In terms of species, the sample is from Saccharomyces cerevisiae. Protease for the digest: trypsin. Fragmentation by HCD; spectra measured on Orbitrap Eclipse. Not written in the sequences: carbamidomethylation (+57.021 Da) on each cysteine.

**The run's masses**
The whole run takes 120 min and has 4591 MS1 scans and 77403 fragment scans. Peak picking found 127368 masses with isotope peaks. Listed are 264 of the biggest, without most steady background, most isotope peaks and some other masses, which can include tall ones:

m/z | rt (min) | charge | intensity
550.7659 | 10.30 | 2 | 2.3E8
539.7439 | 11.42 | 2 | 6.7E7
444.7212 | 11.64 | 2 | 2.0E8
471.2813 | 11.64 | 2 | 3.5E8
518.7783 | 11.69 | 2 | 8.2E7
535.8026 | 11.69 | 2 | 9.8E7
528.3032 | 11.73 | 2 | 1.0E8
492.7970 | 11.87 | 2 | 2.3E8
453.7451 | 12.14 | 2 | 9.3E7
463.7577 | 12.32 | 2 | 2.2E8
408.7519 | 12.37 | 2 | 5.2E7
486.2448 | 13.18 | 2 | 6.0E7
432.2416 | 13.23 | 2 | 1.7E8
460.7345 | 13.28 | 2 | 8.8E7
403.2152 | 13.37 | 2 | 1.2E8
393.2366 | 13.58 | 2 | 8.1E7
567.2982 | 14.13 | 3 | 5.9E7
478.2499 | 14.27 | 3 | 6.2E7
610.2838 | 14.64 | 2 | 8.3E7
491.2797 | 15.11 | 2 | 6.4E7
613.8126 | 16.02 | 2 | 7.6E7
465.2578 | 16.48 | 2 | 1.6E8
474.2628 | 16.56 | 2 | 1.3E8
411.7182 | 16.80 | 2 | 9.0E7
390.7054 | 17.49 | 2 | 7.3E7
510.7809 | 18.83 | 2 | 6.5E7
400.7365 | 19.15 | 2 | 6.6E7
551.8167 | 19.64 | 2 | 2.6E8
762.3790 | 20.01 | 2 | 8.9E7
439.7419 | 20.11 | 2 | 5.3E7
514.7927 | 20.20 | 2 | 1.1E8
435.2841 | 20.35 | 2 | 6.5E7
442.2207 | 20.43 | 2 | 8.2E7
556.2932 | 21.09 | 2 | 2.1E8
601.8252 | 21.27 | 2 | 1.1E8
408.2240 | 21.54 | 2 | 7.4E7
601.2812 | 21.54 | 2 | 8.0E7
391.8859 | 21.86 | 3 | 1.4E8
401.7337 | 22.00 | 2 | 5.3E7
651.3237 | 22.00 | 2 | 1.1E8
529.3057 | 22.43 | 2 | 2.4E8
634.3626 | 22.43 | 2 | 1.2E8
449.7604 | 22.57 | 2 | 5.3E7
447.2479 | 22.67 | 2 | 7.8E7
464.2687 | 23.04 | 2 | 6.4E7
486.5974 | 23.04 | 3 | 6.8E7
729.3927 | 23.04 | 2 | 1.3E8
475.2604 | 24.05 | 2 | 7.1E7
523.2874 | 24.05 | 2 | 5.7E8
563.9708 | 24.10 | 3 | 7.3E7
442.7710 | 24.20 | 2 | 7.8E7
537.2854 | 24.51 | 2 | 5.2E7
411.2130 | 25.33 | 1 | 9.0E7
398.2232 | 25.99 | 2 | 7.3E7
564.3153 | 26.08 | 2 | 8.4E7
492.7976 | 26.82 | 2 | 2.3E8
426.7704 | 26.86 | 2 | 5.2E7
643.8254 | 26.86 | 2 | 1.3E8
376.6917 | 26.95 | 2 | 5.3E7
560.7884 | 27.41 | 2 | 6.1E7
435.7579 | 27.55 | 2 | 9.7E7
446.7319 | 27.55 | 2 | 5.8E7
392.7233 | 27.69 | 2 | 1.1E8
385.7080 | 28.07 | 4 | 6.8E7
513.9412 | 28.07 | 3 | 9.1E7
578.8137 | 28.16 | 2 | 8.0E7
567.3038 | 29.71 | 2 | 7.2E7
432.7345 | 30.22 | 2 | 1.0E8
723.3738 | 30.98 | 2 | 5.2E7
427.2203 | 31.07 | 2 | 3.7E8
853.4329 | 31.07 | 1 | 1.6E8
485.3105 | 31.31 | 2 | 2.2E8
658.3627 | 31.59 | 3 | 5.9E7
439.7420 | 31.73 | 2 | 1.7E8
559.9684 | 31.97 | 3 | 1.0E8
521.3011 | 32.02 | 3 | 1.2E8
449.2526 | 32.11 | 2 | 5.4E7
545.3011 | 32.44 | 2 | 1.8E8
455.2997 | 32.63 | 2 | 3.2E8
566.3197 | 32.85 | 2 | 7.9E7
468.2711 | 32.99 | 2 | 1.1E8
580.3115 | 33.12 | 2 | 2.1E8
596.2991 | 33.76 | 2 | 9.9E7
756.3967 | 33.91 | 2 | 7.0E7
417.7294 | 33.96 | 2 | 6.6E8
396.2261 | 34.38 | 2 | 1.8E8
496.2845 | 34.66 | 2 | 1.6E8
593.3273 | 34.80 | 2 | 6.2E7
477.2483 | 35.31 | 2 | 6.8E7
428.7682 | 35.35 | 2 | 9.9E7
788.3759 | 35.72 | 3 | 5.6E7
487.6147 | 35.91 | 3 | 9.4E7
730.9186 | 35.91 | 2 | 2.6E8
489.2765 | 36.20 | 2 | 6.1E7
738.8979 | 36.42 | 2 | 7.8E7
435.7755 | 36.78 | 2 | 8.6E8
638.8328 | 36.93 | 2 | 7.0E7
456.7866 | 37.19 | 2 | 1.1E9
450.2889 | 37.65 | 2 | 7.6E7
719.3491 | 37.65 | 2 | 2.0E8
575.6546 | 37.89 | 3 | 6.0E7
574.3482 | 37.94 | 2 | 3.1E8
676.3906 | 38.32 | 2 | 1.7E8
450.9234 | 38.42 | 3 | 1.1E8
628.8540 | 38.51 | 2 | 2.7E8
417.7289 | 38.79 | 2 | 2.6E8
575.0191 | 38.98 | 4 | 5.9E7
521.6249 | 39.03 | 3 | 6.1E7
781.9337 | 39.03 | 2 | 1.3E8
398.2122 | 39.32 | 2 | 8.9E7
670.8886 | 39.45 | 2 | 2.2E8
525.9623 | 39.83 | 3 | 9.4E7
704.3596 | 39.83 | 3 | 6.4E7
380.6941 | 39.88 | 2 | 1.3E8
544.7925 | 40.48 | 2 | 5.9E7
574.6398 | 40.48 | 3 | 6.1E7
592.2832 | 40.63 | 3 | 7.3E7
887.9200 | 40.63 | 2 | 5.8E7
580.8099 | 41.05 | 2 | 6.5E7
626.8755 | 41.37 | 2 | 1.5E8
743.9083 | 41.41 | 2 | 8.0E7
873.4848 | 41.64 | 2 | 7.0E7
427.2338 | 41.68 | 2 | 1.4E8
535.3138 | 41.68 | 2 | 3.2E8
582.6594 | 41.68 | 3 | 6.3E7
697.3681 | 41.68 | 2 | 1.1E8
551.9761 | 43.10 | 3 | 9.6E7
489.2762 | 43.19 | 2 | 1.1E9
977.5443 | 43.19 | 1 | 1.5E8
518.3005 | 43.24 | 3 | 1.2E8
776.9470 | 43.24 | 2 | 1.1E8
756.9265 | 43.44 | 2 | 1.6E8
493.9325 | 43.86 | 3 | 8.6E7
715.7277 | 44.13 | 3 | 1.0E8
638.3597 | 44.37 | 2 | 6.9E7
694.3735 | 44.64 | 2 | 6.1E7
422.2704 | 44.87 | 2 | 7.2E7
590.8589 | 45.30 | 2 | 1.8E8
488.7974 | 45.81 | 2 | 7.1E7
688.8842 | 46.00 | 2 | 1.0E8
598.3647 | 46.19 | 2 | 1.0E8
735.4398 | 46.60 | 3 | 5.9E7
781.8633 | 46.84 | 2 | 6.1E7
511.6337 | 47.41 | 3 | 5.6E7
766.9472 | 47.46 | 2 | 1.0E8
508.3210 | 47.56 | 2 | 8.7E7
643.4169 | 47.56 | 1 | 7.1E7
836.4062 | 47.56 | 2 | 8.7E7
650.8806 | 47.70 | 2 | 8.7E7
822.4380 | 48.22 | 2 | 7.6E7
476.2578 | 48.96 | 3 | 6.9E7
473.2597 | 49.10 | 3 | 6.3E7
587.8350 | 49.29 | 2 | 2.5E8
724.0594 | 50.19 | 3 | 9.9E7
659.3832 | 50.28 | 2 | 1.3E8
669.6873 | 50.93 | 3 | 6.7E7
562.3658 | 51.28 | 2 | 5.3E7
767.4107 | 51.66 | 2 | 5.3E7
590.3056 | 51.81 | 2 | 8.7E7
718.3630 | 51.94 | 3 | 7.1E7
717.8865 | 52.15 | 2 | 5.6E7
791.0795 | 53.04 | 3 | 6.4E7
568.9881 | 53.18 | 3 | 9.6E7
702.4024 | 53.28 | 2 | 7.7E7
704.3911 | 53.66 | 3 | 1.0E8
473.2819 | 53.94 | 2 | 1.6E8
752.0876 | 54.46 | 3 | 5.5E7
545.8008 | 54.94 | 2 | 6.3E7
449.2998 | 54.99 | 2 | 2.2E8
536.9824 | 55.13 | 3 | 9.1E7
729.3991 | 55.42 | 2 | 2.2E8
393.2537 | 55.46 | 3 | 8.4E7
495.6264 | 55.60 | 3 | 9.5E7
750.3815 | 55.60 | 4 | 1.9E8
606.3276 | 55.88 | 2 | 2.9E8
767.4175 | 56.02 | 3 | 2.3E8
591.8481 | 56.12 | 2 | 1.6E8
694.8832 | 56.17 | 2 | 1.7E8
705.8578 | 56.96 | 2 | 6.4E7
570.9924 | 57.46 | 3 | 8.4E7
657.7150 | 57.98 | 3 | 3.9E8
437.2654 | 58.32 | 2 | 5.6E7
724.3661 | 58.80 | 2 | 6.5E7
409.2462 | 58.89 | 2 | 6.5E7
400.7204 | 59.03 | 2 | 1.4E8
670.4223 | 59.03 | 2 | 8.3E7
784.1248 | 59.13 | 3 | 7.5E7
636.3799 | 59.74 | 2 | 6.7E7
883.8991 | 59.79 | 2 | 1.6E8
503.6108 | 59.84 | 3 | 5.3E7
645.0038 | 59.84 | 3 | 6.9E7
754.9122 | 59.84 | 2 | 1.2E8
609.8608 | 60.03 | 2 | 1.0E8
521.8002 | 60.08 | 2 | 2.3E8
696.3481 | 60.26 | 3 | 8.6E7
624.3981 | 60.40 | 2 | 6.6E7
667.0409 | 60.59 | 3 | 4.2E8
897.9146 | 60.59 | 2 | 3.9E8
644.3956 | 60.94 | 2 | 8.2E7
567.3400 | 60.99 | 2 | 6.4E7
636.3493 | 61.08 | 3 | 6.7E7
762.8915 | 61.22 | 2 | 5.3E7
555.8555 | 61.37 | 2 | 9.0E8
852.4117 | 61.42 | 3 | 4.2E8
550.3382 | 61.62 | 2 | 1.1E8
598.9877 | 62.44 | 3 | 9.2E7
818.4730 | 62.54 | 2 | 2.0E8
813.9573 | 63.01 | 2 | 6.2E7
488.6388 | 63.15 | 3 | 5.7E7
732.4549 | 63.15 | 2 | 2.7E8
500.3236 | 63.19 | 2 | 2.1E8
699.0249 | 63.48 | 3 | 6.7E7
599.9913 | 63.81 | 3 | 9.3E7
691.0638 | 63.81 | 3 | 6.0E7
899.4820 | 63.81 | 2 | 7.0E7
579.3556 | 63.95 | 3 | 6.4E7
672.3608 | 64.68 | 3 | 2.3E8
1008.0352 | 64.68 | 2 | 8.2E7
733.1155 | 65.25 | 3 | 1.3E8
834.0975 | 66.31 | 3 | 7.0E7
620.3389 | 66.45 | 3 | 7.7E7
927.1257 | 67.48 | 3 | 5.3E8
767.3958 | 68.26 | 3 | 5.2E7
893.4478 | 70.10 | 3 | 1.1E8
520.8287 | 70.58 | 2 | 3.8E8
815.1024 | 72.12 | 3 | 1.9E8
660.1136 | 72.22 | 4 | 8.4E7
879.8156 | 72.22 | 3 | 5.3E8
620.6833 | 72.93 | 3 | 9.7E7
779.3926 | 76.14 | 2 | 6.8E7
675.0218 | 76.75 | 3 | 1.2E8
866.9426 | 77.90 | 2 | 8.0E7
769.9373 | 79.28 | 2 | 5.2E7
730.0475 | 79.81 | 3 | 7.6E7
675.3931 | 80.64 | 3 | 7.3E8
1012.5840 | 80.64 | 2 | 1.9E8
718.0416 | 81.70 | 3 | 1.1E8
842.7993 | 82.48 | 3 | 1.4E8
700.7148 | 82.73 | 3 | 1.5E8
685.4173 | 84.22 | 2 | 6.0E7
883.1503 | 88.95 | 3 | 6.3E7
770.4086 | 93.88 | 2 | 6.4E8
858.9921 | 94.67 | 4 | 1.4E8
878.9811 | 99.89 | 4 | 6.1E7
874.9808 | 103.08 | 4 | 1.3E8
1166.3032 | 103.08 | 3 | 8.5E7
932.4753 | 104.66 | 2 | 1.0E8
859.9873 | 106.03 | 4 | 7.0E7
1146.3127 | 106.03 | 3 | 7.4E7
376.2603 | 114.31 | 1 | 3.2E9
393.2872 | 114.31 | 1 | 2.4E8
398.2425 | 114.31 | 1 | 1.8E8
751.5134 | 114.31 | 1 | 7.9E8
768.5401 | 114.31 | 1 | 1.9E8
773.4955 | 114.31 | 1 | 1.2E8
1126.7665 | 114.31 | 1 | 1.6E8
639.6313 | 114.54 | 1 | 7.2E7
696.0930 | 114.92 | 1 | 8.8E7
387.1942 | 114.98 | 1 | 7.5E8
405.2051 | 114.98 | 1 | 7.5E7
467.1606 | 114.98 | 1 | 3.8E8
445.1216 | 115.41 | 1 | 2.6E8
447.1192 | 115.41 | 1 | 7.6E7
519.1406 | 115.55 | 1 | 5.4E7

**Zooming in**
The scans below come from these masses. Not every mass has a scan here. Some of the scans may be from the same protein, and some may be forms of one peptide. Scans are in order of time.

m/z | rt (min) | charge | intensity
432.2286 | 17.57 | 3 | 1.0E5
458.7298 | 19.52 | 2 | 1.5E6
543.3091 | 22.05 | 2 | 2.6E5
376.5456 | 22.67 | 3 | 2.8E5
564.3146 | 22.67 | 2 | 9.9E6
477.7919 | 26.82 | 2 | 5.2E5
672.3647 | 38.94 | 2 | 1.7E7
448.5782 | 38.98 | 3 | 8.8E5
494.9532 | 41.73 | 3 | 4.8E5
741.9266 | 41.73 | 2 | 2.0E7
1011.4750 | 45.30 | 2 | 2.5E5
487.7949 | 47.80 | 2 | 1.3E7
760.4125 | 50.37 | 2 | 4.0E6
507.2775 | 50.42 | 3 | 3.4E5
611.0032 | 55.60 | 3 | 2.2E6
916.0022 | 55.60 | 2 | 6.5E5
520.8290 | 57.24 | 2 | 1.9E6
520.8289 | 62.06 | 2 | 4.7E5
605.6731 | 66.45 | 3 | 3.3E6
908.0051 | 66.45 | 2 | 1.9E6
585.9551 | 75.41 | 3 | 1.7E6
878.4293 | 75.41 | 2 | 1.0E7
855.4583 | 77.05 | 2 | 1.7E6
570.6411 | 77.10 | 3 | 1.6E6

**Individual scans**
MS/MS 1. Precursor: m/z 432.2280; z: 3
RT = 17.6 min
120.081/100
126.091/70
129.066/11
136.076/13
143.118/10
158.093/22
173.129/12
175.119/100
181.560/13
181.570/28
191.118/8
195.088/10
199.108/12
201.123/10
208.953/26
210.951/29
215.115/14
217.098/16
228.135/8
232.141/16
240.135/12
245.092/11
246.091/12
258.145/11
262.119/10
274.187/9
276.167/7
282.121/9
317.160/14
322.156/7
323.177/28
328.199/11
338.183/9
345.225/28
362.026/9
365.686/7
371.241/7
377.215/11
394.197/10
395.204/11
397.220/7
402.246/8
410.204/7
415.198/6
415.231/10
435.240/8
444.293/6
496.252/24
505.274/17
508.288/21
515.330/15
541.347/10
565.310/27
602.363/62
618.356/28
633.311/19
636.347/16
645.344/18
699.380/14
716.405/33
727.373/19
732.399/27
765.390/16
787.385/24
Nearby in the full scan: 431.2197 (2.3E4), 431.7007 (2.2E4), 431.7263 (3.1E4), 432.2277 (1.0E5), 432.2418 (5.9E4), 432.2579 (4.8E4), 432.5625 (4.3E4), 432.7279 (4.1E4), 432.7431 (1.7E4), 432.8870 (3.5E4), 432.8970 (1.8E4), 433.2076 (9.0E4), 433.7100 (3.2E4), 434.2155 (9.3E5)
Rank 1: HGSLIGPHGTYR, 99%
From: Protein SCP160 (SCP160, P06105)
Peak labels:
ion	m/z
y(1)	175.119
y(2)	338.183
y(4)	496.252
y(5)	633.311
y(5)^2	317.160
y(6)^2	365.686
y(7)	787.385
y(7)^2	394.197
b(2)	195.088
b(3)	282.121
b(4)	395.204
b(5)	508.288
b(6)	565.310
y(1)-NH3	158.093
internal GSL-H2O	240.135
internal GSL	258.145
Imm-Y	136.076

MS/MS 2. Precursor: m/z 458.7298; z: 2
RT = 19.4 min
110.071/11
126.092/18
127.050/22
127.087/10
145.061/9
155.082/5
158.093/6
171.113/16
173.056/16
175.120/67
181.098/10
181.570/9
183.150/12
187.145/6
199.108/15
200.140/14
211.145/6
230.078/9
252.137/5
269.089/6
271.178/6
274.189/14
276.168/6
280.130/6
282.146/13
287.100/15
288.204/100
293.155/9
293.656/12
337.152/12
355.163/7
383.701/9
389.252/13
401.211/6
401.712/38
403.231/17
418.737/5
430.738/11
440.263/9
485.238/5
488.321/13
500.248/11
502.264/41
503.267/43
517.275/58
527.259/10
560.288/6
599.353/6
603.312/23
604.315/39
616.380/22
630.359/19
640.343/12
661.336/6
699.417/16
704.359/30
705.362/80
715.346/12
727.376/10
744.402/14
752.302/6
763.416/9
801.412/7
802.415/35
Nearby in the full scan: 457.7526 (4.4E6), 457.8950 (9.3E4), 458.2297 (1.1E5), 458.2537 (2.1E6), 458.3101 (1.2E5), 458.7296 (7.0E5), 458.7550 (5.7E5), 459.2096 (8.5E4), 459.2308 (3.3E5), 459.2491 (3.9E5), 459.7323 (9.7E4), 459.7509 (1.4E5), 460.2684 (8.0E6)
Rank 1: GDNINDIR, 99%
From: Protein SCP160 (SCP160, P06105)
Peak labels:
ion	m/z
y(1)	175.120
y(2)	288.204
y(3)	403.231
y(4)	517.275
y(5)	630.359
y(6)	744.402
b(2)	173.056
b(3)	287.100
y(1)-NH3	158.093
y(2)-NH3	271.178
y(4)-NH3	500.248
y(6)-NH3	727.376
b(3)-H2O	269.089
a(2)	145.061

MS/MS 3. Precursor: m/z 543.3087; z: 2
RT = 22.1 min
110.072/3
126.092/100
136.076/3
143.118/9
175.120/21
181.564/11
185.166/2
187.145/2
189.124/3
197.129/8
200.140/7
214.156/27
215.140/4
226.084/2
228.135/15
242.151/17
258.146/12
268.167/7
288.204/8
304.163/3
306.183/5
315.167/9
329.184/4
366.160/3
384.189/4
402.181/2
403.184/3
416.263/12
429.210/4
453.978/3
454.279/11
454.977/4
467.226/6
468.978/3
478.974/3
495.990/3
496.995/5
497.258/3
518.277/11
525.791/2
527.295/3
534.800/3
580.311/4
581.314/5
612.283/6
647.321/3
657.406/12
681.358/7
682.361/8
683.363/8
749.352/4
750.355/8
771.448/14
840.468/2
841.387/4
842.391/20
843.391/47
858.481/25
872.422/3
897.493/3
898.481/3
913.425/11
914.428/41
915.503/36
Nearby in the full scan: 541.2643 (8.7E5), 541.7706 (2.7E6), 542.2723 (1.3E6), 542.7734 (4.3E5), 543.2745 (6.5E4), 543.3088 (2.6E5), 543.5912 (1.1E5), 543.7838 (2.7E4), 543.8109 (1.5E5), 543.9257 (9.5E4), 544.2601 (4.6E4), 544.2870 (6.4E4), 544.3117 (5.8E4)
Rank 1: K(+42.01)GSNLQQIR, 99%
From: Protein SCP160 (SCP160, P06105)
Peak labels:
ion	m/z
y(1)	175.120
y(2)	288.204
y(3)	416.263
y(5)	657.406
y(6)	771.448
y(7)	858.481
y(8)	915.503
b(2)	228.135
b(3)	315.167
b(4)	429.210
y(4)-NH3	527.295
y(7)-H2O	840.468
y(8)-H2O	897.493
y(8)-NH3	898.481
a(1)	143.118
a(2)	200.140
prec-NH3^2	534.800
Imm-K(ac)-NH3	126.092

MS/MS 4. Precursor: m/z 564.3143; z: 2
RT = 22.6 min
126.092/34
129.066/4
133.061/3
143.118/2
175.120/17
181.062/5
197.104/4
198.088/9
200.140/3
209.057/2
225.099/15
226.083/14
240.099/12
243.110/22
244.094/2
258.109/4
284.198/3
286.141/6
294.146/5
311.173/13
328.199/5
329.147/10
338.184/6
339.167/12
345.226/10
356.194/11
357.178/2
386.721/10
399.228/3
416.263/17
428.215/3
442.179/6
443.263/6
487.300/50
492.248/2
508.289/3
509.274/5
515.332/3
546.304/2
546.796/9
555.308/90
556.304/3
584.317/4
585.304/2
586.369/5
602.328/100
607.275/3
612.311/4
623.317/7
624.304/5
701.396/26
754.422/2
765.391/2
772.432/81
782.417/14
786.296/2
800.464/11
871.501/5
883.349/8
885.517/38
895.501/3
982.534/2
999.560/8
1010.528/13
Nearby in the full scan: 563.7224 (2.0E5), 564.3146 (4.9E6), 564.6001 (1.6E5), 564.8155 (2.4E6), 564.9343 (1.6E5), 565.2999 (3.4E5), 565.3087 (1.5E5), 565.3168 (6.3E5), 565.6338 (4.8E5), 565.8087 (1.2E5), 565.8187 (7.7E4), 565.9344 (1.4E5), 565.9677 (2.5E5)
Rank 1: QNIK(+42.01)DAAK(+42.01)R, 90%
From: Protein SCP160 (SCP160, P06105)
Peak labels:
ion	m/z
y(1)	175.120
y(2)	345.226
y(3)	416.263
y(4)	487.300
y(5)	602.328
y(6)	772.432
y(6)^2	386.721
y(7)	885.517
y(7)^2	443.263
y(8)	999.560
b(2)	243.110
b(3)	356.194
y(5)-H2O	584.317
y(5)-NH3	585.304
y(6)-H2O	754.422
y(8)-NH3	982.534
b(2)-H2O	225.099
b(2)-NH3	226.083
b(3)-H2O	338.184
b(3)-NH3	339.167
b(4)-H2O	508.289
b(4)-NH3	509.274
b(5)-H2O	623.317
b(5)-NH3	624.304
b(7)-H2O	765.391
a(3)	328.199
prec-H2O^2	555.308
internal DAA	258.109
internal IK(+42.01)	284.198
internal K(+42.01)D	286.141
internal K(+42.01)DA	357.178
internal IK(+42.01)D	399.228
internal K(+42.01)DAA	428.215
Imm-K(ac)-NH3	126.092
Imm-K(ac)	143.118

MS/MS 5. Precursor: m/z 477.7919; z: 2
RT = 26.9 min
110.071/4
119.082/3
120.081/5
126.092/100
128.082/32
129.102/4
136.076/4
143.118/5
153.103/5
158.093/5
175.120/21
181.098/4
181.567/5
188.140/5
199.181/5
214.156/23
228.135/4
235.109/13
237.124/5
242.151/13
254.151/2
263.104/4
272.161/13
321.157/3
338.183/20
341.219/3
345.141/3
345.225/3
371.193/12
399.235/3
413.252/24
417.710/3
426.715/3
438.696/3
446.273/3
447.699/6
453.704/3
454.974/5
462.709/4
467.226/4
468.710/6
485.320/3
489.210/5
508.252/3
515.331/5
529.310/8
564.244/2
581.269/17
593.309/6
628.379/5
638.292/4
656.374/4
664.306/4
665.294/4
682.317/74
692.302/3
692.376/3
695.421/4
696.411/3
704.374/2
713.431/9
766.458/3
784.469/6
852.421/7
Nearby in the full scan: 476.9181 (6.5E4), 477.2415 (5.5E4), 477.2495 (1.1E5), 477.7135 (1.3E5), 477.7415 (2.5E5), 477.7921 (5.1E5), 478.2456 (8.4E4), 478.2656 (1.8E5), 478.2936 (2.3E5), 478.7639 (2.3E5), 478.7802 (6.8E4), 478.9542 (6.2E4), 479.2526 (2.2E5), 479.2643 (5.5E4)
Rank 1: not identified

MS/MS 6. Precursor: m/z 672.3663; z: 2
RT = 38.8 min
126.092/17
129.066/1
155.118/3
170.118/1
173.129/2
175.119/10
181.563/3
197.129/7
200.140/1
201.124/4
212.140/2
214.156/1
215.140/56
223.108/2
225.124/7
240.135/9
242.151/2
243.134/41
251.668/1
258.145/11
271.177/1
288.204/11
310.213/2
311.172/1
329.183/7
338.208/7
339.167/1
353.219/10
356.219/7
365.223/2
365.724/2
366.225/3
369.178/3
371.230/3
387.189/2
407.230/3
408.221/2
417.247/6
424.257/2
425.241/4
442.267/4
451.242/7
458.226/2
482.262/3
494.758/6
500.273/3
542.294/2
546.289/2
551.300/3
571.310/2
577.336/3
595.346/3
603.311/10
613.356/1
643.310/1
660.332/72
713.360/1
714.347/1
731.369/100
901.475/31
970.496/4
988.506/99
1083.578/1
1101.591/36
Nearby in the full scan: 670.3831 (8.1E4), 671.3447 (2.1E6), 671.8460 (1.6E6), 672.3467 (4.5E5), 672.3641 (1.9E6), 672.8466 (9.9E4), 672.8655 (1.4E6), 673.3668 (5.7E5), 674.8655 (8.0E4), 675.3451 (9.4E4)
Rank 1: EIISK(+42.01)AGGEEIR, 99%
From: Protein SCP160 (SCP160, P06105)
Peak labels:
ion	m/z
y(1)	175.119
y(2)	288.204
y(3)	417.247
y(4)	546.289
y(5)	603.311
y(6)	660.332
y(7)	731.369
y(8)	901.475
y(8)^2	451.242
y(9)	988.506
y(9)^2	494.758
y(10)	1101.591
y(10)^2	551.300
b(2)	243.134
b(3)	356.219
b(5)	613.356
y(2)-NH3	271.177
y(6)-NH3	643.310
y(7)-H2O	713.360
y(7)-NH3	714.347
y(9)-H2O	970.496
y(10)-H2O	1083.578
y(10)-H2O^2	542.294
b(2)-H2O	225.124
b(3)-H2O	338.208
b(4)-H2O	425.241
b(5)-H2O	595.346
a(2)	215.140
internal AG	129.066
internal IS-CO	173.129
internal IS	201.124
internal K(+42.01)A-CO	214.156
internal SK(+42.01)-H2O	240.135
internal K(+42.01)A	242.151
internal SK(+42.01)	258.145
internal SK(+42.01)A-H2O	311.172
internal SK(+42.01)A	329.183
internal ISK(+42.01)-H2O	353.219
internal ISK(+42.01)	371.230
internal ISK(+42.01)A	442.267
Imm-K(ac)-NH3	126.092

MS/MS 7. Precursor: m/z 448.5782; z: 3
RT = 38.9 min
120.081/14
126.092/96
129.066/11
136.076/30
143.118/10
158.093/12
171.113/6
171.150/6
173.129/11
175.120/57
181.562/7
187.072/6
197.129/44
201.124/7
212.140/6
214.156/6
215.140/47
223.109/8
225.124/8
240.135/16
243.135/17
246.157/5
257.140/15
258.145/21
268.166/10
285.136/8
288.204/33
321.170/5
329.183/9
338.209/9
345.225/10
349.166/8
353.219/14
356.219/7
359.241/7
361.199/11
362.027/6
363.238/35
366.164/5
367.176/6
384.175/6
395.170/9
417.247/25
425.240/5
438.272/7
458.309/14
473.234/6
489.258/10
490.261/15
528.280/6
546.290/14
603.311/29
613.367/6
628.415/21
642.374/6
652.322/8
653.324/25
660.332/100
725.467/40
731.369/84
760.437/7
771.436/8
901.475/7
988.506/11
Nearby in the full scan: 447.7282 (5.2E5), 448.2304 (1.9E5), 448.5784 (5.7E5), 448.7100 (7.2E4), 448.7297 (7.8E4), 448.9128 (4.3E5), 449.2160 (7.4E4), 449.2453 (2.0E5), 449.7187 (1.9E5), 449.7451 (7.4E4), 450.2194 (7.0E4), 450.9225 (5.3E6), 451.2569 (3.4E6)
Same neutral mass as scan 6, at another charge and at about the same time. The peaks in common include that scan's y(2), y(3), y(4), y(5), y(6), y(7), y(8) and y(9).
Rank 1: EIISK(+42.01)AGGEEIR, 99%
From: Protein SCP160 (SCP160, P06105)
Peak labels:
ion	m/z
y(1)	175.120
y(2)	288.204
y(3)	417.247
y(4)	546.290
y(5)	603.311
y(6)	660.332
y(7)	731.369
y(8)	901.475
y(9)	988.506
b(2)	243.135
b(3)	356.219
y(1)-NH3	158.093
y(4)-H2O	528.280
b(2)-H2O	225.124
b(3)-H2O	338.209
b(4)-H2O	425.240
a(2)	215.140
internal AG	129.066
internal IS-CO	173.129
internal GE	187.072
internal IS	201.124
internal SK(+42.01)-H2O	240.135
internal SK(+42.01)	258.145
internal SK(+42.01)A	329.183
Imm-K(ac)-NH3	126.092
Imm-K(ac)	143.118

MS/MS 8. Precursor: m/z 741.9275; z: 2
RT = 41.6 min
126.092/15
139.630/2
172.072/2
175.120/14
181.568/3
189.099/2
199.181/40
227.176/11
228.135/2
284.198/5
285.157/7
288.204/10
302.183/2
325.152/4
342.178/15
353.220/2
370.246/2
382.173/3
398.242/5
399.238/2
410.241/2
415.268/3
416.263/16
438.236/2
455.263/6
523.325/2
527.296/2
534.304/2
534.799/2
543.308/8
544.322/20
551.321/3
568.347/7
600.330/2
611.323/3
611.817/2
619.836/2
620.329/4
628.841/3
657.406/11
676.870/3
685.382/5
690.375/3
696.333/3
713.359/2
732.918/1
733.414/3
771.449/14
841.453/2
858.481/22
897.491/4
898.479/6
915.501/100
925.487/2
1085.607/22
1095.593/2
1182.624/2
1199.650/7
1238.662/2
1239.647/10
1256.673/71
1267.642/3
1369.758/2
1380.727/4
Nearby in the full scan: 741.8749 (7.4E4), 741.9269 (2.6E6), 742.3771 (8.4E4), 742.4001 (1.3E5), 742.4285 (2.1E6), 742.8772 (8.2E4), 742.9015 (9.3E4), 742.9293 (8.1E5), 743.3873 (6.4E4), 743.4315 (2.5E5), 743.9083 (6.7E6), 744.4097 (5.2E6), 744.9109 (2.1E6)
Against scan 3, this peptide measures about 397.24 Da heavier. Shared peaks include scan 3's y(1), y(2), y(3), y(5), y(6), y(7) and y(8).
Rank 1: LIGNK(+42.01)GSNLQQIR, 99%
From: Protein SCP160 (SCP160, P06105)
Peak labels:
ion	m/z
y(1)	175.120
y(2)	288.204
y(3)	416.263
y(4)	544.322
y(5)	657.406
y(6)	771.449
y(7)	858.481
y(8)	915.501
y(9)	1085.607
y(9)^2	543.308
y(10)	1199.650
y(10)^2	600.330
y(11)	1256.673
y(11)^2	628.841
y(12)	1369.758
y(12)^2	685.382
b(2)	227.176
b(3)	284.198
b(4)	398.242
b(5)	568.347
y(3)-NH3	399.238
y(4)-NH3	527.296
y(7)-NH3	841.453
y(8)-H2O	897.491
y(8)-NH3	898.479
y(9)-NH3^2	534.799
y(10)-NH3	1182.624
y(11)-H2O	1238.662
y(11)-NH3	1239.647
y(11)-H2O^2	619.836
y(11)-NH3^2	620.329
y(12)-NH3^2	676.870
b(5)-NH3	551.321
a(2)	199.181
a(4)	370.246
prec-H2O^2	732.918
prec-NH3^2	733.414
internal GN	172.072
internal K(+42.01)G	228.135
internal NK(+42.01)	285.157
internal GNK(+42.01)	342.178
internal IGNK(+42.01)	455.263
Imm-K(ac)-NH3	126.092

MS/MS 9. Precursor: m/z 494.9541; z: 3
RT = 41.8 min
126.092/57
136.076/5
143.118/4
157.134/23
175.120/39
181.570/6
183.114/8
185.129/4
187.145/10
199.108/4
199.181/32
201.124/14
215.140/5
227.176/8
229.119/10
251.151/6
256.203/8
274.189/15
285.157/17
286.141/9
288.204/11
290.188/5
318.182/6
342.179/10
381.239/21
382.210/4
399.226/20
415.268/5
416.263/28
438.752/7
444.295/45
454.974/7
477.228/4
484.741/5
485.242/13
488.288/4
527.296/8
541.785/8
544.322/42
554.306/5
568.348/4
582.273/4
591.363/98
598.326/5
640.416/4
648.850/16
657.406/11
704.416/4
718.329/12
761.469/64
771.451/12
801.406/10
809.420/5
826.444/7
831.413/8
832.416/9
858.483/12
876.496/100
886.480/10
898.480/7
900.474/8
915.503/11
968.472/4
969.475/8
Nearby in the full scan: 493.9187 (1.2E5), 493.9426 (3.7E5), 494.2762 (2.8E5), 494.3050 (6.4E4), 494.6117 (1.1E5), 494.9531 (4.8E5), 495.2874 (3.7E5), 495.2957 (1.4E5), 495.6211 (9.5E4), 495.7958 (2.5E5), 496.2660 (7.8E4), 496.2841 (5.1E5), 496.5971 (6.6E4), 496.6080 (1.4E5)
Same neutral mass as scan 8, in a different charge state and at about the same time. Recurring here: that scan's y(1), y(2), y(3), y(4), y(5), y(6), y(7) and y(8).
Rank 1: LIGNK(+42.01)GSNLQQIR, 99%
From: Protein SCP160 (SCP160, P06105)
Peak labels:
ion	m/z
y(1)	175.120
y(2)	288.204
y(3)	416.263
y(4)	544.322
y(5)	657.406
y(6)	771.451
y(7)	858.483
y(8)	915.503
b(2)	227.176
b(5)	568.348
b(8)	826.444
b(11)^2	598.326
y(4)-NH3	527.296
y(8)-NH3	898.480
b(8)-NH3	809.420
a(2)	199.181
a(3)	256.203
internal IGN	285.157
internal GNK(+42.01)	342.179
Imm-K(ac)-NH3	126.092
Imm-K(ac)	143.118

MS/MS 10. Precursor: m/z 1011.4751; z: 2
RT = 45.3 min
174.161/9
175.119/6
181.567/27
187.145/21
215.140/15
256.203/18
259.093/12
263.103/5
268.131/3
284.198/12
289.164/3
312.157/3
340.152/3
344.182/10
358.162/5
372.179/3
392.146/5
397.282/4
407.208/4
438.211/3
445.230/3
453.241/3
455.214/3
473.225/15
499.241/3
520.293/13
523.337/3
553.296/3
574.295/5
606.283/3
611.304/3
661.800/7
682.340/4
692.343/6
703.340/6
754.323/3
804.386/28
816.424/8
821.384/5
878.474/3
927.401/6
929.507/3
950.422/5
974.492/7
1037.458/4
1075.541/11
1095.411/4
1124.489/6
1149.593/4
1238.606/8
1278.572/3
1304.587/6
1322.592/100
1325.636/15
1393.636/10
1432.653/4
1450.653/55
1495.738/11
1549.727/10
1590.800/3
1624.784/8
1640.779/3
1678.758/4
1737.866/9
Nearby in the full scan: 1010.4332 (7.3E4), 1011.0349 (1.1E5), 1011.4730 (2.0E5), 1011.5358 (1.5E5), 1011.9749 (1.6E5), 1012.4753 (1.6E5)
Rank 1: TIEEVGAPTSSEEGDITMR, 99%
From: Protein SCP160 (SCP160, P06105)
Peak labels:
ion	m/z
y(1)	175.119
y(3)	407.208
y(4)	520.293
y(6)	692.343
y(7)	821.384
y(8)	950.422
y(9)	1037.458
y(10)	1124.489
y(12)	1322.592
y(12)^2	661.800
y(13)	1393.636
y(14)	1450.653
y(15)	1549.727
y(16)	1678.758
b(2)	215.140
b(3)	344.182
b(4)	473.225
y(12)-H2O	1304.587
y(14)-H2O	1432.653
b(4)-H2O	455.214
b(6)-H2O	611.304
b(7)-H2O	682.340
a(2)	187.145
a(4)	445.230
internal EE	259.093
internal EEV-H2O	340.152
internal EEV	358.162
internal IEE	372.179

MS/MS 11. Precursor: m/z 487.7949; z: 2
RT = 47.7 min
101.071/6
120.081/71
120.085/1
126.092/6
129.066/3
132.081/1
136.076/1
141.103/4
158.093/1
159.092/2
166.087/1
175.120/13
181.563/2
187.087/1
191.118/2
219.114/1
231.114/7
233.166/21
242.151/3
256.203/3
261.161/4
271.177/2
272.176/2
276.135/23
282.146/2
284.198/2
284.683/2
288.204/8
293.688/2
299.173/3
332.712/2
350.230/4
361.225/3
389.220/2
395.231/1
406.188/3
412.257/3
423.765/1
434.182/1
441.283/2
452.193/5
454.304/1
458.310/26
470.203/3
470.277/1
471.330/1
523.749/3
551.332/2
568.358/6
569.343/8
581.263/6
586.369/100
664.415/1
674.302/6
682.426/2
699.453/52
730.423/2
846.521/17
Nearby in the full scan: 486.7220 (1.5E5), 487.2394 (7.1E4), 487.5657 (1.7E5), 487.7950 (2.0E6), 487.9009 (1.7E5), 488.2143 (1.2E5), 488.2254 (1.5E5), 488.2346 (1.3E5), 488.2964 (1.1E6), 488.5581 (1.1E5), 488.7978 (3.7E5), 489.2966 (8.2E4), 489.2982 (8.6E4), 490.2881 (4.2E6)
Rank 1: GAFIQK(+42.01)LR, 99%
From: Protein SCP160 (SCP160, P06105)
Peak labels:
ion	m/z
y(1)	175.120
y(2)	288.204
y(3)	458.310
y(4)	586.369
y(4)^2	293.688
y(5)	699.453
y(5)^2	350.230
y(6)	846.521
y(6)^2	423.765
b(2)	129.066
b(3)	276.135
b(4)	389.220
y(1)-NH3	158.093
y(2)-NH3	271.177
y(3)-NH3	441.283
y(4)-H2O	568.358
y(4)-NH3	569.343
y(5)-NH3	682.426
a(2)	101.071
a(4)	361.225
internal AF-CO	191.118
internal AF	219.114
internal FI-CO	233.166
internal IQ	242.151
internal K(+42.01)L-CO	256.203
internal FI	261.161
internal K(+42.01)L	284.198
internal QK(+42.01)	299.173
internal IQK(+42.01)	412.257
Imm-F	120.081
Imm-K(ac)-NH3	126.092

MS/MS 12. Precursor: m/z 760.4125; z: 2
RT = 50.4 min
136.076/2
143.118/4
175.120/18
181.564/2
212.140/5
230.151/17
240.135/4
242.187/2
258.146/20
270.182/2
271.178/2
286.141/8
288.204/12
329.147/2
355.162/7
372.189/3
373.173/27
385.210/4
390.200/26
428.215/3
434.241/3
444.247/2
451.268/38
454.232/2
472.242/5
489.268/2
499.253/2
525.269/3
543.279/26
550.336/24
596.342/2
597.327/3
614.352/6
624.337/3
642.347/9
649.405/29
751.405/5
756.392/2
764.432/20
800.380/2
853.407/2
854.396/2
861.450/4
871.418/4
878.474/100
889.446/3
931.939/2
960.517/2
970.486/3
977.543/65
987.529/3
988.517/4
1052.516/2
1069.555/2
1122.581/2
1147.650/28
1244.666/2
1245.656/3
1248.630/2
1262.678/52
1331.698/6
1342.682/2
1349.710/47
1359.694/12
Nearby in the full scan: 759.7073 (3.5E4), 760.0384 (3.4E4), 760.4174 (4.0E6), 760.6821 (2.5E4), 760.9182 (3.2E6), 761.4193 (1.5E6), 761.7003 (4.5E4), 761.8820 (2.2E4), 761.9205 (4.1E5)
Rank 1: K(+42.01)SDK(+42.01)VNDVVYIR, 90%
From: Protein SCP160 (SCP160, P06105)
Peak labels:
ion	m/z
y(1)	175.120
y(2)	288.204
y(3)	451.268
y(4)	550.336
y(5)	649.405
y(6)	764.432
y(7)	878.474
y(8)	977.543
y(9)	1147.650
y(10)	1262.678
y(11)	1349.710
b(2)	258.146
b(3)	373.173
b(4)	543.279
b(5)	642.347
b(6)	756.392
b(7)	871.418
b(8)	970.486
b(9)	1069.555
y(2)-NH3	271.178
y(3)-NH3	434.241
y(7)-NH3	861.450
y(8)-NH3	960.517
y(10)-H2O	1244.666
y(10)-NH3	1245.656
y(11)-H2O	1331.698
b(2)-H2O	240.135
b(3)-H2O	355.162
b(4)-H2O	525.269
b(5)-H2O	624.337
b(7)-H2O	853.407
b(7)-NH3	854.396
a(1)	143.118
a(2)	230.151
a(5)	614.352
prec-H2O^2	751.405
internal K(+42.01)V-CO	242.187
internal K(+42.01)V	270.182
internal DK(+42.01)	286.141
internal VND	329.147
internal DK(+42.01)V	385.210
internal VNDV	428.215
internal SDK(+42.01)V	472.242
internal DK(+42.01)VN	499.253
Imm-Y	136.076

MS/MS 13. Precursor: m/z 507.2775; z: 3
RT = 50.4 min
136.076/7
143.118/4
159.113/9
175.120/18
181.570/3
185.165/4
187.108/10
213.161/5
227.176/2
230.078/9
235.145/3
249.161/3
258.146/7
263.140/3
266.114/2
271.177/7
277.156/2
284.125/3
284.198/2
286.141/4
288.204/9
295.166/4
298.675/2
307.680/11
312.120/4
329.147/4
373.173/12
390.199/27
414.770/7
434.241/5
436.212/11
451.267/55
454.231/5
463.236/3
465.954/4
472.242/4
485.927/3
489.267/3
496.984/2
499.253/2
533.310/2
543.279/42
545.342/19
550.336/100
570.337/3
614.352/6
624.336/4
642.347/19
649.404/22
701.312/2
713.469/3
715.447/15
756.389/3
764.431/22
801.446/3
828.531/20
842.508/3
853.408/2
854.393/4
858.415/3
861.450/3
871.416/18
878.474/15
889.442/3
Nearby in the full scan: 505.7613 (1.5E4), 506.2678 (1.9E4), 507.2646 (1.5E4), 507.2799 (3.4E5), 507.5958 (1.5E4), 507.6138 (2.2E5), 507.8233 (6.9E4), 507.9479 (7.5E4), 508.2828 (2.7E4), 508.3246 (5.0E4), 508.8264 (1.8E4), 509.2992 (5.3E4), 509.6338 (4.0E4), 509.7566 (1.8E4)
Same neutral mass as scan 12, at another charge and at about the same time. Recurring here: that scan's b(7), y(1), y(2), y(3), y(4), y(5), y(6) and y(7).
Rank 1: K(+42.01)SDK(+42.01)VNDVVYIR, 75%; or (+42.01)-KSDK(+42.01)VNDVVYIR, 10%
Positional isomers that this scan does not fully resolve.
From: Protein SCP160 (SCP160, P06105)
Peak labels, assuming the first:
ion	m/z
y(1)	175.120
y(2)	288.204
y(3)	451.267
y(4)	550.336
y(5)	649.404
y(6)	764.431
y(7)	878.474
b(2)	258.146
b(3)	373.173
b(4)	543.279
b(5)	642.347
b(6)	756.389
b(7)	871.416
b(7)^2	436.212
y(2)-NH3	271.177
y(3)-NH3	434.241
y(4)-NH3	533.310
y(7)-NH3	861.450
b(4)-H2O^2	263.140
b(5)-H2O	624.336
b(7)-H2O	853.408
b(7)-NH3	854.393
a(1)	143.118
a(5)	614.352
internal ND	230.078
internal YI-CO	249.161
internal YI	277.156
internal DK(+42.01)	286.141
internal VND	329.147
internal SDK(+42.01)V	472.242
internal DK(+42.01)VN	499.253
Imm-Y	136.076

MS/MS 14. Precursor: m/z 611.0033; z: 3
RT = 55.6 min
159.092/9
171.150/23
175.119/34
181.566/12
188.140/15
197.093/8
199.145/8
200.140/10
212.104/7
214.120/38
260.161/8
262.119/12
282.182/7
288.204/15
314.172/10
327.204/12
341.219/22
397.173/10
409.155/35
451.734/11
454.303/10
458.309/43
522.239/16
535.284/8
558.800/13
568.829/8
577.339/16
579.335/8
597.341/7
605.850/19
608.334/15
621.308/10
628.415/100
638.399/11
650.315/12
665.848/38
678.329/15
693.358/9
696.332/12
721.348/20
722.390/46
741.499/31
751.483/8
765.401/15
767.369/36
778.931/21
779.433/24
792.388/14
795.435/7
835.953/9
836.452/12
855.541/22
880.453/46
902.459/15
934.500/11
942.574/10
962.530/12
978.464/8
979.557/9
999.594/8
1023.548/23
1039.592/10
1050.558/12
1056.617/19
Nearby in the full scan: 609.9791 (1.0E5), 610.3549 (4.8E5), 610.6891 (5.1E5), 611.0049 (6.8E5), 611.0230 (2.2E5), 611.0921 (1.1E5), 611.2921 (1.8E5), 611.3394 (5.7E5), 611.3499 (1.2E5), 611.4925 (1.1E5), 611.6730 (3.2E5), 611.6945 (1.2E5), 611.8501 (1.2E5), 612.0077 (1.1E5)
Rank 1: FNM(+15.99)IVGPGGSNIK(+42.01)K(+42.01)IR, 90%
From: Protein SCP160 (SCP160, P06105)
Peak labels:
ion	m/z
y(1)	175.119
y(2)	288.204
y(3)	458.309
y(4)	628.415
y(5)	741.499
y(6)	855.541
y(7)	942.574
y(8)	999.594
y(9)	1056.617
y(10)^2	577.339
y(11)^2	605.850
b(2)	262.119
b(3)	409.155
b(4)	522.239
b(5)	621.308
b(6)	678.329
y(9)-NH3	1039.592
y(10)-NH3^2	568.829
y(11)-NH3^2	597.341
internal GPG	212.104
internal IK(+42.01)K(+42.01)	454.303

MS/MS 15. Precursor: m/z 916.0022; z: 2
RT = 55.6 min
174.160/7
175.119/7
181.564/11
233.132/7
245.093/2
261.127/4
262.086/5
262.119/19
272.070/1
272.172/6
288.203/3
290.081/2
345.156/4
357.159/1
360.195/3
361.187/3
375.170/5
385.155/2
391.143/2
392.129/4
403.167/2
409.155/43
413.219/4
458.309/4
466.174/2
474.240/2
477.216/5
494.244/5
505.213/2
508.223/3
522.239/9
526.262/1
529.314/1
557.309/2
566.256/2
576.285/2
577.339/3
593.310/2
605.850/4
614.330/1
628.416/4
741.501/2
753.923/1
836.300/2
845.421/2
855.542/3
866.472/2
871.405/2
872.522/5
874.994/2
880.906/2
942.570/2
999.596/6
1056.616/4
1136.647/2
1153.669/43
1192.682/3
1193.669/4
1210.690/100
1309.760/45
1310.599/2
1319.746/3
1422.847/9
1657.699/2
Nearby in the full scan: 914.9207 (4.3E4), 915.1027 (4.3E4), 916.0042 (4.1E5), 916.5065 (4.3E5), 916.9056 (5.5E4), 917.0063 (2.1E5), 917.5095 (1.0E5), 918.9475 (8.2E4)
The same neutral mass as scan 14, at another charge and at about the same time. Recurring here: scan 14's y(4), y(5), y(6), y(7), y(8), y(9), y(10)^2 and y(11)^2.
Rank 1: FNM(+15.99)IVGPGGSNIK(+42.01)K(+42.01)IR, 90%
From: Protein SCP160 (SCP160, P06105)
Peak labels:
ion	m/z
y(1)	175.119
y(2)	288.203
y(3)	458.309
y(4)	628.416
y(5)	741.501
y(6)	855.542
y(7)	942.570
y(8)	999.596
y(9)	1056.616
y(10)	1153.669
y(10)^2	577.339
y(11)	1210.690
y(11)^2	605.850
y(12)	1309.760
y(13)	1422.847
b(2)	262.119
b(3)	409.155
b(4)	522.239
y(10)-NH3	1136.647
y(11)-H2O	1192.682
y(11)-NH3	1193.669
b(2)-NH3	245.093
b(3)-CH4SO	345.156
b(3)-H2O	391.143
b(3)-NH3	392.129
b(4)-NH3	505.213
b(5)-CH4SO	557.309
b(6)-CH4SO	614.330
a(4)	494.244
internal M(+15.99)I-CO	233.132
internal M(+15.99)I	261.127
internal NM(+15.99)	262.086
internal M(+15.99)IV	360.195
internal NM(+15.99)I	375.170
internal NM(+15.99)IV	474.240
internal PGGSNI	526.262

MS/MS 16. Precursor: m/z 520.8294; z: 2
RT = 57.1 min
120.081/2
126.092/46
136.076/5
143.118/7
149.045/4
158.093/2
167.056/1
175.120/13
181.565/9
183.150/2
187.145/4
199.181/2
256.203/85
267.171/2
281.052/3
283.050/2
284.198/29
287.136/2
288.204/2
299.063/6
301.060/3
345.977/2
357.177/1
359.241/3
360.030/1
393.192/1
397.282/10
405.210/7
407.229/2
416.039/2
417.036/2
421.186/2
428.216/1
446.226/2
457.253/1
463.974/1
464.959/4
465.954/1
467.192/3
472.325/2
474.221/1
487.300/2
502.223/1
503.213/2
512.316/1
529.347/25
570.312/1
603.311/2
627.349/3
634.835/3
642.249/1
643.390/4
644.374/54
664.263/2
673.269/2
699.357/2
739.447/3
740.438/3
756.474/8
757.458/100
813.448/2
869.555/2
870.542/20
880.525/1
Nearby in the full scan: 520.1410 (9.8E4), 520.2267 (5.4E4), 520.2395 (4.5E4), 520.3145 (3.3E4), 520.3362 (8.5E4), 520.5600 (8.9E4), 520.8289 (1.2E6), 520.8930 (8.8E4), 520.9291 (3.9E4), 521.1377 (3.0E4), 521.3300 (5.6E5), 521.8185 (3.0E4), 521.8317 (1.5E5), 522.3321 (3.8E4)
Rank 1: K(+42.01)ILNEIIR, 98%
From: Protein SCP160 (SCP160, P06105)
Peak labels:
ion	m/z
y(1)	175.120
y(2)	288.204
y(5)	644.374
y(6)	757.458
y(7)	870.542
b(2)	284.198
b(3)	397.282
y(1)-NH3	158.093
y(5)-NH3	627.349
y(6)-H2O	739.447
y(6)-NH3	740.438
b(2)-NH3	267.171
a(1)	143.118
a(2)	256.203
prec-NH3^2	512.316
internal LNE	357.177
Imm-K(ac)-NH3	126.092

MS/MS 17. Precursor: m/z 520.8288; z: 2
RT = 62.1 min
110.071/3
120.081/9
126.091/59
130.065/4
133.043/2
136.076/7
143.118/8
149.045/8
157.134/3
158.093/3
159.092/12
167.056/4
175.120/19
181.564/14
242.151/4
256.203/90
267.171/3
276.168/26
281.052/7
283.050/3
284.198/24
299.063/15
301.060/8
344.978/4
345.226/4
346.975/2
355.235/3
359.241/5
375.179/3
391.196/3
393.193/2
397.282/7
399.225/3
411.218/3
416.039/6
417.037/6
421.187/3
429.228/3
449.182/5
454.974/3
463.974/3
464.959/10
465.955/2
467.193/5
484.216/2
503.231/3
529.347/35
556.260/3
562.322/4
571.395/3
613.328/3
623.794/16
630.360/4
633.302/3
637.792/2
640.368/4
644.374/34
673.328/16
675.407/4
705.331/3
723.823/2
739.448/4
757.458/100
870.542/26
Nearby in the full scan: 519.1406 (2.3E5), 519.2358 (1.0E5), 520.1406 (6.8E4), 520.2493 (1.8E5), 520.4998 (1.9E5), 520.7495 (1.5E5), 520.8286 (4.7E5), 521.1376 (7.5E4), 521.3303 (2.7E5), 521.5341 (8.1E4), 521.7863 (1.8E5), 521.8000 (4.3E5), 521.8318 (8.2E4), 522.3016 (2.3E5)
Same precursor as scan 16, but 5 min later. The peaks in common include scan 16's b(2), b(3), y(1), y(5), y(6) and y(7).
Rank 1: K(+42.01)ILNEIIR, 99%
From: Protein SCP160 (SCP160, P06105)
Peak labels:
ion	m/z
y(1)	175.120
y(5)	644.374
y(6)	757.458
y(7)	870.542
b(2)	284.198
b(3)	397.282
b(5)	640.368
y(1)-NH3	158.093
y(6)-H2O	739.448
b(2)-NH3	267.171
a(1)	143.118
a(2)	256.203
Imm-K(ac)-NH3	126.091

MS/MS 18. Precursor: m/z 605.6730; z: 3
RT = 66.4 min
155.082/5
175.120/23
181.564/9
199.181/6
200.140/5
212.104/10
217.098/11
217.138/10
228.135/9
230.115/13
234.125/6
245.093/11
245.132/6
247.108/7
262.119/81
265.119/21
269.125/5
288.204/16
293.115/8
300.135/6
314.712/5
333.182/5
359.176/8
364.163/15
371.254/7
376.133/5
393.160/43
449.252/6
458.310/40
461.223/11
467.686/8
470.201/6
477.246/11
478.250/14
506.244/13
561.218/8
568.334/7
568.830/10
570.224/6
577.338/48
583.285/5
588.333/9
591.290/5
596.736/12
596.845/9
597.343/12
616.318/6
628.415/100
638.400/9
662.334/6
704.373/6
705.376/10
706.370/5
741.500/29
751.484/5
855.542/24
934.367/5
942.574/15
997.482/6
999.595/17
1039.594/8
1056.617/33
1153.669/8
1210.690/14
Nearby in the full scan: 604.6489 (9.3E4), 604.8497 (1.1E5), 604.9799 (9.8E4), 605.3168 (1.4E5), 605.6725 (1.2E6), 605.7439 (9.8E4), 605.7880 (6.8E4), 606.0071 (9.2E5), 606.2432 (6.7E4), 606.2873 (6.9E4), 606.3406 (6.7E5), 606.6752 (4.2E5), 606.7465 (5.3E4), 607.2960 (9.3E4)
Relative to scan 14, this peptide measures about 15.99 Da lighter. Shared peaks include scan 14's y(3), y(4), y(5), y(6), y(7), y(8), y(9) and y(10)^2. Moved by the same mass: scan 14's b(3) to 393.160, b(4) to 506.244, b(6) to 662.334.
Rank 1: FNMIVGPGGSNIK(+42.01)K(+42.01)IR, 90%
From: Protein SCP160 (SCP160, P06105)
Peak labels:
ion	m/z
y(1)	175.120
y(2)	288.204
y(3)	458.310
y(4)	628.415
y(4)^2	314.712
y(5)	741.500
y(5)^2	371.254
y(6)	855.542
y(7)	942.574
y(8)	999.595
y(9)	1056.617
y(10)	1153.669
y(10)^2	577.338
y(11)	1210.690
b(2)	262.119
b(3)	393.160
b(4)	506.244
b(6)	662.334
y(9)-NH3	1039.594
y(10)-H2O^2	568.334
y(10)-NH3^2	568.830
y(11)-H2O^2	596.845
b(2)-NH3	245.093
b(3)-NH3	376.133
a(2)	234.125
a(4)	478.250
internal GP	155.082
internal NI-CO	200.140
internal GPG	212.104
internal MI-CO	217.138
internal NI	228.135
internal MI	245.132
internal GPGG	269.125
internal NMI	359.176
y(11)-H2O^2 iso1	597.343

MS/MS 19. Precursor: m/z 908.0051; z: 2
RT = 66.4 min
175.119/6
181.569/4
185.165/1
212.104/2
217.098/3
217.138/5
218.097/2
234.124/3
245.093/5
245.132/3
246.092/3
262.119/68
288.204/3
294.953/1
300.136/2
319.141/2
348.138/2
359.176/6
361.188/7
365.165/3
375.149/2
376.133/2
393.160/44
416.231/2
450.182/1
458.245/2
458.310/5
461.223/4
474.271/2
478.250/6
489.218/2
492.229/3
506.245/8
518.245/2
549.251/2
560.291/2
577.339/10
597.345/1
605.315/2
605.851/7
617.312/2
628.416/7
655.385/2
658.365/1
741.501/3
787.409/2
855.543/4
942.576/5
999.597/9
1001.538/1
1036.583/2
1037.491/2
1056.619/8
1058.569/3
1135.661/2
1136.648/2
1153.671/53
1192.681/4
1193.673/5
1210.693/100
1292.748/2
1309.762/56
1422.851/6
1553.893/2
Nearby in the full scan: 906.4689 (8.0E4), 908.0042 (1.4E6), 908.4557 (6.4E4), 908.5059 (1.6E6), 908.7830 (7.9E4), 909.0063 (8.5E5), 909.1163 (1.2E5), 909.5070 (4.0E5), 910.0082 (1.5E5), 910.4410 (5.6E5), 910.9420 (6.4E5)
Same neutral mass as scan 18, at another charge and at about the same time. The peaks in common include scan 18's y(5), y(6), y(7), y(8), y(9), y(10), y(10)^2 and y(11).
Rank 1: FNMIVGPGGSNIK(+42.01)K(+42.01)IR, 90%
From: Protein SCP160 (SCP160, P06105)
Peak labels:
ion	m/z
y(1)	175.119
y(2)	288.204
y(3)	458.310
y(4)	628.416
y(5)	741.501
y(6)	855.543
y(7)	942.576
y(8)	999.597
y(9)	1056.619
y(10)	1153.671
y(10)^2	577.339
y(11)	1210.693
y(11)^2	605.851
y(12)	1309.762
y(12)^2	655.385
y(13)	1422.851
y(14)	1553.893
b(2)	262.119
b(3)	393.160
b(4)	506.245
b(5)	605.315
y(10)-H2O	1135.661
y(10)-NH3	1136.648
y(11)-H2O	1192.681
y(11)-NH3	1193.673
b(2)-NH3	245.093
b(3)-H2O	375.149
b(3)-NH3	376.133
b(4)-NH3	489.218
a(2)	234.124
a(3)	365.165
a(4)	478.250
internal GPG	212.104
internal MI-CO	217.138
internal NM-CO	218.097
internal MI	245.132
internal NM	246.092
internal NMI	359.176
internal NMIV	458.245

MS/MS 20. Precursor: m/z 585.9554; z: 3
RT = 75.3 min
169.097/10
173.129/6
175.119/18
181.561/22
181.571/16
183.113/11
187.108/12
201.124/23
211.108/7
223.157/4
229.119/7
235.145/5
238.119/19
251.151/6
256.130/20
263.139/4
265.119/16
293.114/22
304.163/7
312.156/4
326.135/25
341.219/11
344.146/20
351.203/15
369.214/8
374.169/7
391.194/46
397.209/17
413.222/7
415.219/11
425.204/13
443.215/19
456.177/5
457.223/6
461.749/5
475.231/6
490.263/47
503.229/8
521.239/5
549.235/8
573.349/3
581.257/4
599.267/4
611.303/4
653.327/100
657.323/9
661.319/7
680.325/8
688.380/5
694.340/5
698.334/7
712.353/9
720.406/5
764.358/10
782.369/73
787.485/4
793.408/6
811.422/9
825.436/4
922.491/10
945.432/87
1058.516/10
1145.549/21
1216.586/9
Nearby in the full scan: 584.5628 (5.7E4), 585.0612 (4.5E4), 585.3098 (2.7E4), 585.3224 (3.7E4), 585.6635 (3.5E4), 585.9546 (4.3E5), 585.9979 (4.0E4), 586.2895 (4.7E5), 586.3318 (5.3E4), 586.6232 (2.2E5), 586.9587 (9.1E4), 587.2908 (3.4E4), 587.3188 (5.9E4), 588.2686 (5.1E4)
Rank 1: EVDVPASIYEYVSER, 99%
From: Protein SCP160 (SCP160, P06105)
Peak labels:
ion	m/z
y(1)	175.119
y(2)	304.163
y(3)	391.194
y(4)	490.263
y(5)	653.327
y(6)	782.369
y(7)	945.432
y(8)	1058.516
y(9)	1145.549
y(10)	1216.586
y(11)^2	657.323
b(2)	229.119
b(3)	344.146
b(4)	443.215
b(6)	611.303
b(7)	698.334
b(8)	811.422
y(3)-NH3	374.169
b(2)-H2O	211.108
b(3)-H2O	326.135
b(4)-H2O	425.204
b(7)-H2O	680.325
b(8)-H2O	793.408
a(2)	201.124
a(4)	415.219
internal PA	169.097
internal VS	187.108
internal YV-CO	235.145
internal PAS-H2O	238.119
internal PAS	256.130
internal YV	263.139
internal YE-CO	265.119
internal YE	293.114
internal DVP	312.156
internal PASI	369.214
internal YEY	456.177
internal PASIYE	661.319
Another precursor seems to contribute: HLGELLGIPHDLVWR, charge 3, m/z 585.67; its peaks: b(2) 251.151, y(4) 573.349, y(5) 688.380, b(7) 720.406, y(6) 825.436, y(7) 922.491

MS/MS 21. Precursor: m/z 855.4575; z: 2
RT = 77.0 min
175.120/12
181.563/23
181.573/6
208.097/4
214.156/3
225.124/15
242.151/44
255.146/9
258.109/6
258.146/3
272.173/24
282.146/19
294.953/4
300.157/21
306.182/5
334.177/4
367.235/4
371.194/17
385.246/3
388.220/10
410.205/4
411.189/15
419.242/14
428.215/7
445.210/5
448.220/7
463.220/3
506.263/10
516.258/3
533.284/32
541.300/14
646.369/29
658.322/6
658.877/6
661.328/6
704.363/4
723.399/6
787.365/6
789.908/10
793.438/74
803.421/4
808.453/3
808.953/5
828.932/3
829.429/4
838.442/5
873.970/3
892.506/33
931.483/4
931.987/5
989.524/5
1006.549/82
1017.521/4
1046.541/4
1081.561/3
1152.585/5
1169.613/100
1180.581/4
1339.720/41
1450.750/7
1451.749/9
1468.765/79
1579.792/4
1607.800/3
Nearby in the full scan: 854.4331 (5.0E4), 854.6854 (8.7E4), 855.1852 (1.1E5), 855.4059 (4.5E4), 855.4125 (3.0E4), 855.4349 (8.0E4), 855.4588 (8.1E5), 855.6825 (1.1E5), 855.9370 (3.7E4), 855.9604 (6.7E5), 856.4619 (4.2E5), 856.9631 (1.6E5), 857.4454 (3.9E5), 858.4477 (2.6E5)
Rank 1: LQEK(+42.01)YNVFINFPR, 99%
From: Protein SCP160 (SCP160, P06105)
Peak labels:
ion	m/z
y(1)	175.120
y(2)	272.173
y(3)	419.242
y(4)	533.284
y(5)	646.369
y(6)	793.438
y(7)	892.506
y(8)	1006.549
y(9)	1169.613
y(10)	1339.720
y(11)	1468.765
b(2)	242.151
b(3)	371.194
b(4)	541.300
b(5)	704.363
y(2)-NH3	255.146
y(4)-NH3	516.258
y(8)-NH3	989.524
y(9)-NH3	1152.585
y(11)-H2O	1450.750
y(11)-NH3	1451.749
y(12)-NH3	1579.792
y(12)-H2O^2	789.908
b(2)-NH3	225.124
b(8)-H2O	1046.541
a(2)	214.156
internal QE	258.109
internal EK(+42.01)-H2O	282.146
internal EK(+42.01)	300.157
internal K(+42.01)Y-CO	306.182
internal K(+42.01)Y	334.177
internal QEK(+42.01)-H2O	410.205
internal QEK(+42.01)	428.215
internal EK(+42.01)Y-H2O	445.210
internal K(+42.01)YN	448.220
internal EK(+42.01)Y	463.220

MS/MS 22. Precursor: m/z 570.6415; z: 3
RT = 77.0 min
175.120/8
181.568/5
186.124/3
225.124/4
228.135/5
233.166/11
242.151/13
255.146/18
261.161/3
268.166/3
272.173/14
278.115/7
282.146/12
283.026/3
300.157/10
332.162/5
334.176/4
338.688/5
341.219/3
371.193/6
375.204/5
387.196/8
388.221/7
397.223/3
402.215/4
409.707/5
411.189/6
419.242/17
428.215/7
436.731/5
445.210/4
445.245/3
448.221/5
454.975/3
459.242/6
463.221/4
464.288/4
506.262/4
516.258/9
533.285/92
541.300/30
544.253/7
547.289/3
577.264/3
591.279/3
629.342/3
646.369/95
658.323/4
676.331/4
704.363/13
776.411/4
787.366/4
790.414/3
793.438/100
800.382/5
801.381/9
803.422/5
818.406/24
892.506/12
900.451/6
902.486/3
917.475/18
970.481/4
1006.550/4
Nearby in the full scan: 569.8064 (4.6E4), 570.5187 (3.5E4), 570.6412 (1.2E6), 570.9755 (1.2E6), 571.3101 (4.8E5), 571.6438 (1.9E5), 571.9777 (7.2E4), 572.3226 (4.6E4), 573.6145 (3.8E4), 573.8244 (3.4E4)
Same neutral mass as scan 21, in a different charge state and at about the same time. The peaks in common include that scan's y(1), y(2), y(3), y(4), y(5), y(6), y(7) and y(8).
Rank 1: LQEK(+42.01)YNVFINFPR, 99%
From: Protein SCP160 (SCP160, P06105)
Peak labels:
ion	m/z
y(1)	175.120
y(2)	272.173
y(3)	419.242
y(4)	533.285
y(5)	646.369
y(6)	793.438
y(6)^2	397.223
y(7)	892.506
y(8)	1006.550
b(2)	242.151
b(3)	371.193
b(4)	541.300
b(5)	704.363
b(6)	818.406
b(6)^2	409.707
b(7)	917.475
b(7)^2	459.242
y(2)-NH3	255.146
y(3)-NH3	402.215
y(4)-NH3	516.258
y(5)-NH3	629.342
y(6)-NH3	776.411
b(2)-NH3	225.124
b(6)-NH3	801.381
b(7)-NH3	900.451
a(6)	790.414
internal IN	228.135
internal FI-CO	233.166
internal FI	261.161
internal YN	278.115
internal EK(+42.01)-H2O	282.146
internal EK(+42.01)	300.157
internal K(+42.01)Y	334.176
internal FIN	375.204
internal QEK(+42.01)	428.215
internal EK(+42.01)Y-H2O	445.210
internal K(+42.01)YN	448.221
internal EK(+42.01)Y	463.221
internal K(+42.01)YNV	547.289
internal EK(+42.01)YN	577.264
internal QEK(+42.01)Y	591.279

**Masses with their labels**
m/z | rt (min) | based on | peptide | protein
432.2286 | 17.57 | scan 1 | HGSLIGPHGTYR | SCP160
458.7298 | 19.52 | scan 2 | GDNINDIR | SCP160
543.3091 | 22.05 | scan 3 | K(+42.01)GSNLQQIR | SCP160
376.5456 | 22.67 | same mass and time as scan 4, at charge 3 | QNIK(+42.01)DAAK(+42.01)R | SCP160
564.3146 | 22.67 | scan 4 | QNIK(+42.01)DAAK(+42.01)R | SCP160
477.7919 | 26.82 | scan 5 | not assigned | -
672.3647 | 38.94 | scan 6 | EIISK(+42.01)AGGEEIR | SCP160
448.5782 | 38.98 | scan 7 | EIISK(+42.01)AGGEEIR | SCP160
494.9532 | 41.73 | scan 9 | LIGNK(+42.01)GSNLQQIR | SCP160
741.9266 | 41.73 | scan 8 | LIGNK(+42.01)GSNLQQIR | SCP160
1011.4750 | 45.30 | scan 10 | TIEEVGAPTSSEEGDITMR | SCP160
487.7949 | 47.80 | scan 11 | GAFIQK(+42.01)LR | SCP160
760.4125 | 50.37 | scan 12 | K(+42.01)SDK(+42.01)VNDVVYIR | SCP160
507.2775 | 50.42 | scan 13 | K(+42.01)SDK(+42.01)VNDVVYIR (site uncertain) | SCP160
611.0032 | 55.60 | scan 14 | FNM(+15.99)IVGPGGSNIK(+42.01)K(+42.01)IR | SCP160
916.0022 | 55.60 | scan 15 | FNM(+15.99)IVGPGGSNIK(+42.01)K(+42.01)IR | SCP160
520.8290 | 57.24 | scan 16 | K(+42.01)ILNEIIR | SCP160
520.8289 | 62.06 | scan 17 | K(+42.01)ILNEIIR | SCP160
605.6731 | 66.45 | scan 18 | FNMIVGPGGSNIK(+42.01)K(+42.01)IR | SCP160
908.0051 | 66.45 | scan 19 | FNMIVGPGGSNIK(+42.01)K(+42.01)IR | SCP160
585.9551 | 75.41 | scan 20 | EVDVPASIYEYVSER | SCP160
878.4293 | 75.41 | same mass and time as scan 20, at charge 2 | EVDVPASIYEYVSER | SCP160
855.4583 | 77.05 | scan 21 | LQEK(+42.01)YNVFINFPR | SCP160
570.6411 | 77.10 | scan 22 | LQEK(+42.01)YNVFINFPR | SCP160

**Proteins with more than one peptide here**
- Scans 1, 2, 3, 4, 6, 7, 8, 9, 10, 11, 12, 13, 14, 15, 16, 17, 18, 19, 20, 21 and 22: 13 peptides of Protein SCP160 (SCP160, P06105). These scans cover residues 649-661, 724-735, 738-750, 802-809, 842-850, 886-897, 1000-1007, 1013-1035, 1081-1099, 1165-1180 and 1192-1203 of its 1222 residues.